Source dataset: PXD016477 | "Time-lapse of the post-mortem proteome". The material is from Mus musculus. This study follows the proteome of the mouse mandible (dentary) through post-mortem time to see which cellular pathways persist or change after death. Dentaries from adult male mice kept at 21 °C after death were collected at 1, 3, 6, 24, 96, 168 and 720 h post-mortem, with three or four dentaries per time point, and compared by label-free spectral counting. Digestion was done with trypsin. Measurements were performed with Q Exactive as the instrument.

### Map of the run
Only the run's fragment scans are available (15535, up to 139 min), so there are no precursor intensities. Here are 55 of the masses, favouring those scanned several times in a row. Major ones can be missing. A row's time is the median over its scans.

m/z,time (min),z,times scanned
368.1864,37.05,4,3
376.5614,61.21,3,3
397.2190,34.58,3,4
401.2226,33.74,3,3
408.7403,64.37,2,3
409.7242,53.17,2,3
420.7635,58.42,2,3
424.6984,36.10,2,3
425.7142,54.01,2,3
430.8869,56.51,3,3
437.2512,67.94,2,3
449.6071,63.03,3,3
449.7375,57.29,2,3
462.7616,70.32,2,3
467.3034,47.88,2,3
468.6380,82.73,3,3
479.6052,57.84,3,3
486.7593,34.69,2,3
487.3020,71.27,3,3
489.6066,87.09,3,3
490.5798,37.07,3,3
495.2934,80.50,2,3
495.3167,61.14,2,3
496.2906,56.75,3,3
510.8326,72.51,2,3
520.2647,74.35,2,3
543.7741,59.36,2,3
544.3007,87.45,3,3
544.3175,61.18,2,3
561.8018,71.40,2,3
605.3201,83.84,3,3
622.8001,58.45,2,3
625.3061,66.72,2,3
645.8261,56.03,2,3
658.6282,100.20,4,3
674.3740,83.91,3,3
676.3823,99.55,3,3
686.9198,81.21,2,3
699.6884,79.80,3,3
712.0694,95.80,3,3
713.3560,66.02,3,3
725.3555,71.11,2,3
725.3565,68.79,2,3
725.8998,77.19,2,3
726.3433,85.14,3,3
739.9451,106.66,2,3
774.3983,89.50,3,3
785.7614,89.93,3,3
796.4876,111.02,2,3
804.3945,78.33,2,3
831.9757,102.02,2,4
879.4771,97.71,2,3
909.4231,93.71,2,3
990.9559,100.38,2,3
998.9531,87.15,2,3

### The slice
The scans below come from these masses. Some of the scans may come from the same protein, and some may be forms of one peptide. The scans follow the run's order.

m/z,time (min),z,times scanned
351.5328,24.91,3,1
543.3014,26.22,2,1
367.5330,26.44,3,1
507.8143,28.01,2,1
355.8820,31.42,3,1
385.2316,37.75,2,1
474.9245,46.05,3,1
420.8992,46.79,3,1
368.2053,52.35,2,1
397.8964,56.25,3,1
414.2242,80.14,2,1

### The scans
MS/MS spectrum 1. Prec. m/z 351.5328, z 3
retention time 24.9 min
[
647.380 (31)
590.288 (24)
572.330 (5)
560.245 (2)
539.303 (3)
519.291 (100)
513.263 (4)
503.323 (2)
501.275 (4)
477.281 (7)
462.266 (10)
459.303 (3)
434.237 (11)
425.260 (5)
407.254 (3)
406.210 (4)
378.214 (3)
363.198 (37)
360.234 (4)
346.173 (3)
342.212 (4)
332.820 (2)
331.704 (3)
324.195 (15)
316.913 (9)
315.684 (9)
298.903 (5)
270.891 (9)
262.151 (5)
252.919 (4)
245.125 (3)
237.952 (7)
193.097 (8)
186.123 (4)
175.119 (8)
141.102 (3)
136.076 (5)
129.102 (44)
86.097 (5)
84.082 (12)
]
Best candidate: GKGYKGVTSR
Conf.: 99%
Protein: Large ribosomal subunit protein uL3 (Rpl3, P27659)
Interpreted peaks:
- Imm-K-NH3, 84.08
- Imm-Y, 136.08
- y1, 175.12
- b2, 186.12
- y2-NH3, 245.13
- y2, 262.15
- y6-NH3 2+, 315.68
- y6 2+, 324.20
- y3-NH3, 346.17
- y3, 363.20
- a4, 378.21
- b4, 406.21
- y8 2+, 434.24
- y4, 462.27
- internal-KGYK, 477.28
- y5-H2O, 501.28
- y5, 519.29
- y6, 647.38

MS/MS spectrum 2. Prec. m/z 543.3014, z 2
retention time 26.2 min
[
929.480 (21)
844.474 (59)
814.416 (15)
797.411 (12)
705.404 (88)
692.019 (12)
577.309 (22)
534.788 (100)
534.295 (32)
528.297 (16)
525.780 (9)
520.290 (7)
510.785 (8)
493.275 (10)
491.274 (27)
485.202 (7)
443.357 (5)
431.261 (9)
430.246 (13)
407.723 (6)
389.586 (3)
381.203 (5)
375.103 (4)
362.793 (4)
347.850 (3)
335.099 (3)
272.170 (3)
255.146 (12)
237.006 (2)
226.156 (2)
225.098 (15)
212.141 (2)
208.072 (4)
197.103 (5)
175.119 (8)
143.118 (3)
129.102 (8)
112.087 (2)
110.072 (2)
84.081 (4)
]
Best candidate: SHRKFSAPR
Conf.: 95%
Protein: Large ribosomal subunit protein uL3 (Rpl3, P27659) (or a close relative)
Interpreted peaks:
- Imm-K-NH3, 84.08
- Imm-H, 110.07
- Imm-R-NH3, 112.09
- y1, 175.12
- a2, 197.10
- b2, 225.10
- y2-NH3, 255.15
- y2, 272.17
- b3, 381.20
- b7 2+, 407.72
- y4, 430.25
- y7 2+, 431.26
- y8-NH3 2+, 491.27
- parent-H2O 2+, 534.30
- parent-NH3 2+, 534.79
- y5, 577.31
- y6, 705.40
- b7-NH3, 797.41
- b7, 814.42
- y7-NH3, 844.47

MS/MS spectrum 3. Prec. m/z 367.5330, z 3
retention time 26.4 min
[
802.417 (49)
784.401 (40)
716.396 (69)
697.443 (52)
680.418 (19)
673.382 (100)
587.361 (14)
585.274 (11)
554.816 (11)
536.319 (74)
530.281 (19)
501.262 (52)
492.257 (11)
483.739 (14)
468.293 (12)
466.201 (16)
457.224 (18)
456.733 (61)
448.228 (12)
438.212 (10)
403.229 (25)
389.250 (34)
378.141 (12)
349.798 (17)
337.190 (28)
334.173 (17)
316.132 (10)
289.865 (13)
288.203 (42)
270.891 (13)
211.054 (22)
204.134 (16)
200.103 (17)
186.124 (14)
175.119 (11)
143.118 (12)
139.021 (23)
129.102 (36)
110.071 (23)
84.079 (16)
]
Best candidate: VAQEHFGKGK
Conf.: 99%
Protein: Serotransferrin (Tf, Q921I1)
Interpreted peaks:
- Imm-K-NH3, 84.08
- Imm-H, 110.07
- y1-H2O, 129.10
- a2, 143.12
- y2-H2O, 186.12
- internal-AQ, 200.10
- y2, 204.13
- y6 2+, 337.19
- y4, 389.25
- y8-H2O 2+, 456.73
- internal-AQEH, 466.20
- y9-H2O 2+, 492.26
- y9 2+, 501.26
- y5, 536.32
- y6, 673.38
- y7, 802.42

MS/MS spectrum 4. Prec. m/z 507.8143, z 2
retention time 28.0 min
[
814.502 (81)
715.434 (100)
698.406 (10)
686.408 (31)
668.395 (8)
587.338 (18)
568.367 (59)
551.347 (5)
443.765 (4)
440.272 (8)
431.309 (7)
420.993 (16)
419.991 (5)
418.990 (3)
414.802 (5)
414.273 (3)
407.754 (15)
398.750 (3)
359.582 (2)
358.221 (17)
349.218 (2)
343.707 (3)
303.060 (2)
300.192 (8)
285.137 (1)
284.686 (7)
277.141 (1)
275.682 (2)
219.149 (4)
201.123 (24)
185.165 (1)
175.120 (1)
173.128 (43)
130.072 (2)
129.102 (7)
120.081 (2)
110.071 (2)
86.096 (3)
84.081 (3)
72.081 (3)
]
Best candidate: SIVFHRKK
Conf.: 98%
Protein: GTP-binding nuclear protein Ran (Ran, P62827)
Interpreted peaks:
- Imm-V, 72.08
- Imm-K-NH3, 84.08
- Imm-L/I, 86.10
- Imm-H, 110.07
- Imm-F, 120.08
- y1-H2O, 129.10
- a2, 173.13
- b2, 201.12
- y4 2+, 284.69
- b3, 300.19
- y5 2+, 358.22
- y6 2+, 407.75
- y3, 431.31
- y4-NH3, 551.35
- y4, 568.37
- y5-NH3, 698.41
- y5, 715.43
- y6, 814.50

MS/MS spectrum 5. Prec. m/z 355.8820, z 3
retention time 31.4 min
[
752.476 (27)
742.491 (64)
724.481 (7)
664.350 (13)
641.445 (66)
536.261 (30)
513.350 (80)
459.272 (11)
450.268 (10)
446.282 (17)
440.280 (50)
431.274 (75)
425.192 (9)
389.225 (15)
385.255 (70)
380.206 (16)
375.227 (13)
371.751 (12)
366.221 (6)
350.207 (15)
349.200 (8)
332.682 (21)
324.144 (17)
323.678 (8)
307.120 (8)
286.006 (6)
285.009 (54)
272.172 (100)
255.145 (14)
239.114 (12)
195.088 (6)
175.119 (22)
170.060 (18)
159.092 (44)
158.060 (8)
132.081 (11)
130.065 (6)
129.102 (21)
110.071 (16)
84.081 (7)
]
Best candidate: WHTKKLPR
Conf.: 99%
Protein: Large ribosomal subunit protein uL3 (Rpl3, P27659) (or a close relative)
Interpreted peaks:
- Imm-K-NH3, 84.08
- Imm-H, 110.07
- Imm-W, 159.09
- y1, 175.12
- internal-HT, 239.11
- y2-NH3, 255.15
- y2, 272.17
- b2, 324.14
- b5-NH3 2+, 332.68
- parent-NH3 3+, 350.21
- y6 2+, 371.75
- y3, 385.26
- b6-NH3 2+, 389.23
- b3, 425.19
- y7-H2O 2+, 431.27
- y7 2+, 440.28
- y4, 513.35
- b4-NH3, 536.26
- y5, 641.45
- b5-NH3, 664.35
- y6-H2O, 724.48
- y6, 742.49

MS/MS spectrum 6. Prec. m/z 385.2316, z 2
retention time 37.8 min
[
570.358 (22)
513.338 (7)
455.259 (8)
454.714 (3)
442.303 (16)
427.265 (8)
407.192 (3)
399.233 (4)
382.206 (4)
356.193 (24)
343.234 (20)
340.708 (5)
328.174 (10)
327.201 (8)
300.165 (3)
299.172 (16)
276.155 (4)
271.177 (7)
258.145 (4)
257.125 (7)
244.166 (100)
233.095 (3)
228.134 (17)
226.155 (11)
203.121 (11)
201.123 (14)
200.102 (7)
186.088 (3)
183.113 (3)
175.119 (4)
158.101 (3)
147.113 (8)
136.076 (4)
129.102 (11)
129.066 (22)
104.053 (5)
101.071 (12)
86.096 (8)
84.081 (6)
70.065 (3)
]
Best candidate: AGAGAVVPK
Conf.: 99%
Protein: NADH dehydrogenase [ubiquinone] iron-sulfur protein 7, mitochondrial (Ndufs7, Q9DC70)
Interpreted peaks:
- Imm-P, 70.07
- Imm-K-NH3, 84.08
- a2, 101.07
- b2, 129.07
- y1-H2O, 129.10
- y1, 147.11
- internal-GAG, 186.09
- b3, 200.10
- y2-H2O, 226.16
- internal-GAV, 228.13
- y2, 244.17
- b4, 257.13
- internal-AGAV, 299.17
- internal-GAVV, 327.20
- y3, 343.23
- y4, 442.30
- y5, 513.34
- y6, 570.36

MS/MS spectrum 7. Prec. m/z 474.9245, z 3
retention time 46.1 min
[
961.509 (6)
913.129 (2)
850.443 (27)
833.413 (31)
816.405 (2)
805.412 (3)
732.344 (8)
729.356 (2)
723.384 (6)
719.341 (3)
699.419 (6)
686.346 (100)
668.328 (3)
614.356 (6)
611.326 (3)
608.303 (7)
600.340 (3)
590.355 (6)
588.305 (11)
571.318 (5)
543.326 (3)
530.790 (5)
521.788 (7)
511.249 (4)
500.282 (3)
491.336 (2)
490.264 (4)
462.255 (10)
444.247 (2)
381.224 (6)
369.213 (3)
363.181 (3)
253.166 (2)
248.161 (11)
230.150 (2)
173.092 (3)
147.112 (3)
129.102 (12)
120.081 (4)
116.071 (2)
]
Best candidate: IRETADFKVDTK
Conf.: 99%
Protein: Filamin-B (Flnb, Q80X90)
Interpreted peaks:
- y2-NH3 2+, 116.07
- Imm-F, 120.08
- y1-H2O, 129.10
- y1, 147.11
- y3-H2O 2+, 173.09
- y2-H2O, 230.15
- y2, 248.16
- b2-NH3, 253.17
- y6 2+, 369.21
- b3-H2O, 381.22
- y4-H2O, 444.25
- y4, 462.26
- internal-DFKV, 490.26
- b4, 500.28
- b9-H2O 2+, 521.79
- b9 2+, 530.79
- a5, 543.33
- b5, 571.32
- b10 2+, 588.31
- y5, 590.36
- b6, 686.35
- b7, 833.41
- b8, 961.51

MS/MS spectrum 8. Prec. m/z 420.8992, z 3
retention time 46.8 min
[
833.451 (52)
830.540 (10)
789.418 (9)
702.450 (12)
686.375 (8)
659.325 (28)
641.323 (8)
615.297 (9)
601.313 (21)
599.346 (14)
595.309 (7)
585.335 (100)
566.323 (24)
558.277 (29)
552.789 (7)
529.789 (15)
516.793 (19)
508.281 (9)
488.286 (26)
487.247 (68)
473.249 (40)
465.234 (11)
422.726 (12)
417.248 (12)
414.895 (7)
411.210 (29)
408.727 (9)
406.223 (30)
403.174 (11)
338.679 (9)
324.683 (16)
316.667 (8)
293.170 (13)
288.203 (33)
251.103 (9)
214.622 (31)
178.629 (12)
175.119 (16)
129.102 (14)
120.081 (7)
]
Best candidate: RRDFTPAELR
Conf.: 99%
Protein: Membrane-associated progesterone receptor component 1 (Pgrmc1, O55022)
Interpreted peaks:
- Imm-F, 120.08
- y1, 175.12
- b3 2+, 214.62
- y2, 288.20
- y5 2+, 293.17
- b5 2+, 338.68
- b3-NH3, 411.21
- parent-H2O 3+, 414.90
- y3, 417.25
- b7 2+, 422.73
- b8 2+, 487.25
- y4, 488.29
- y9 2+, 552.79
- b4-NH3, 558.28
- y5, 585.34
- b5-NH3, 659.33
- y6, 686.38
- y7, 833.45

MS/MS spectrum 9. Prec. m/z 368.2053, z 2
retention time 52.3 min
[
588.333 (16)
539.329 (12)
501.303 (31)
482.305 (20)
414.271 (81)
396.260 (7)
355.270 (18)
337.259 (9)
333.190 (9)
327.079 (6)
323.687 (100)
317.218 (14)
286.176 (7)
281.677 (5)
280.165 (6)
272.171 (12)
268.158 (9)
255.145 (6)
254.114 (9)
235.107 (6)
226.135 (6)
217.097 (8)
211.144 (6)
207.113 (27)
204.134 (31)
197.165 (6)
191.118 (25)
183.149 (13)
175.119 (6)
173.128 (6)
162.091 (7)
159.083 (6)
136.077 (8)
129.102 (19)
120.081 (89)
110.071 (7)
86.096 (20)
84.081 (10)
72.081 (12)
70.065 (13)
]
Best candidate: FSSPLGK
Conf.: 99%
Protein: Serotransferrin (Tf, Q921I1)
Interpreted peaks:
- Imm-P, 70.07
- Imm-K-NH3, 84.08
- Imm-L/I, 86.10
- Imm-F, 120.08
- y1-H2O, 129.10
- internal-PL-CO, 183.15
- y2, 204.13
- a2, 207.11
- internal-PL, 211.14
- b2-H2O, 217.10
- b2, 235.11
- y3, 317.22
- y4-H2O, 396.26
- y4, 414.27
- y5, 501.30
- y6, 588.33

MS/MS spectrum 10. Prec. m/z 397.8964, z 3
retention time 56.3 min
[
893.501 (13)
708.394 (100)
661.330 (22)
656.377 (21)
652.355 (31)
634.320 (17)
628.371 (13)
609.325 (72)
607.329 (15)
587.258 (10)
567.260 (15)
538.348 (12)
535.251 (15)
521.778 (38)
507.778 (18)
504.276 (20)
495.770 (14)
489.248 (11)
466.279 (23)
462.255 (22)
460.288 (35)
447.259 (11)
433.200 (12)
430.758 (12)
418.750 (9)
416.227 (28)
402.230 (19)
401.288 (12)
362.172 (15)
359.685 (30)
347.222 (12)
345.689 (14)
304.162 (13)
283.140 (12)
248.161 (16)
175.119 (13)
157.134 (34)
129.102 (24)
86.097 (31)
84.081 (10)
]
Best candidate: AINGKVFDVTK
Conf.: 99%
Protein: Membrane-associated progesterone receptor component 1 (Pgrmc1, O55022)
Interpreted peaks:
- Imm-K-NH3, 84.08
- Imm-L/I, 86.10
- y1-H2O, 129.10
- a2, 157.13
- y2, 248.16
- internal-VFD, 362.17
- y7 2+, 418.75
- y8 2+, 447.26
- y4, 462.26
- b5-H2O, 466.28
- y9-NH3 2+, 495.77
- y9 2+, 504.28
- y5, 609.33
- y6, 708.39
- y8, 893.50

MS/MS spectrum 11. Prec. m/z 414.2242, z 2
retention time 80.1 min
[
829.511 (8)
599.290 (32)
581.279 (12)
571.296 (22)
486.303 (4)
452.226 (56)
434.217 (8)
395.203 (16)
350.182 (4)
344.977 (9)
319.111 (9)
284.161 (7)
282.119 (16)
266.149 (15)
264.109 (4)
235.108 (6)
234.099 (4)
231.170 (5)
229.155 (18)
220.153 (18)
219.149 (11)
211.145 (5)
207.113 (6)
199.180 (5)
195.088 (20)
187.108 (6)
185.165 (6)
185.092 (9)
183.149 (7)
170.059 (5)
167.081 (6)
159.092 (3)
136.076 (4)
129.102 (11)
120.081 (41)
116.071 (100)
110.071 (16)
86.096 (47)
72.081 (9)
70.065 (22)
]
Best candidate: HGSLGFLP
Conf.: 99%
Protein: Large ribosomal subunit protein uL3 (Rpl3, P27659)
Interpreted peaks:
- Imm-P, 70.07
- Imm-L/I, 86.10
- Imm-H, 110.07
- y1, 116.07
- Imm-F, 120.08
- b2, 195.09
- y2-H2O, 211.15
- y2, 229.16
- b3-H2O, 264.11
- b3, 282.12
- b4, 395.20
- b5-H2O, 434.22
- b5, 452.23
- a6, 571.30
- b6-H2O, 581.28
- b6, 599.29

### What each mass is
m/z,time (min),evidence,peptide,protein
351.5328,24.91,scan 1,GKGYKGVTSR,Rpl3
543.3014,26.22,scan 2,SHRKFSAPR,Rpl3 (or a close relative)
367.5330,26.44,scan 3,VAQEHFGKGK,Tf
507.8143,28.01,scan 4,SIVFHRKK,Ran
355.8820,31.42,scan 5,WHTKKLPR,Rpl3 (or a close relative)
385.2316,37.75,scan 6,AGAGAVVPK,Ndufs7
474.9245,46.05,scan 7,IRETADFKVDTK,Flnb
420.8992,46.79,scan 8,RRDFTPAELR,Pgrmc1
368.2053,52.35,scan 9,FSSPLGK,Tf
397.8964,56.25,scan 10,AINGKVFDVTK,Pgrmc1
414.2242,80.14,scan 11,HGSLGFLP,Rpl3

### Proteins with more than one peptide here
- Scans 1, 2, 5 and 11: 4 peptides of Large ribosomal subunit protein uL3 (Rpl3, P27659). These scans cover residues 2-18 and 225-242 of its 403 residues. 2 of the peptides could also come from a close relative.
- Scans 3 and 9: 2 peptides of Serotransferrin (Tf, Q921I1). These scans cover residues 288-297 and 304-310 of its 697 residues.
- Scans 8 and 10: 2 peptides of Membrane-associated progesterone receptor component 1 (Pgrmc1, O55022). These scans cover residues 70-79 and 92-102 of its 195 residues.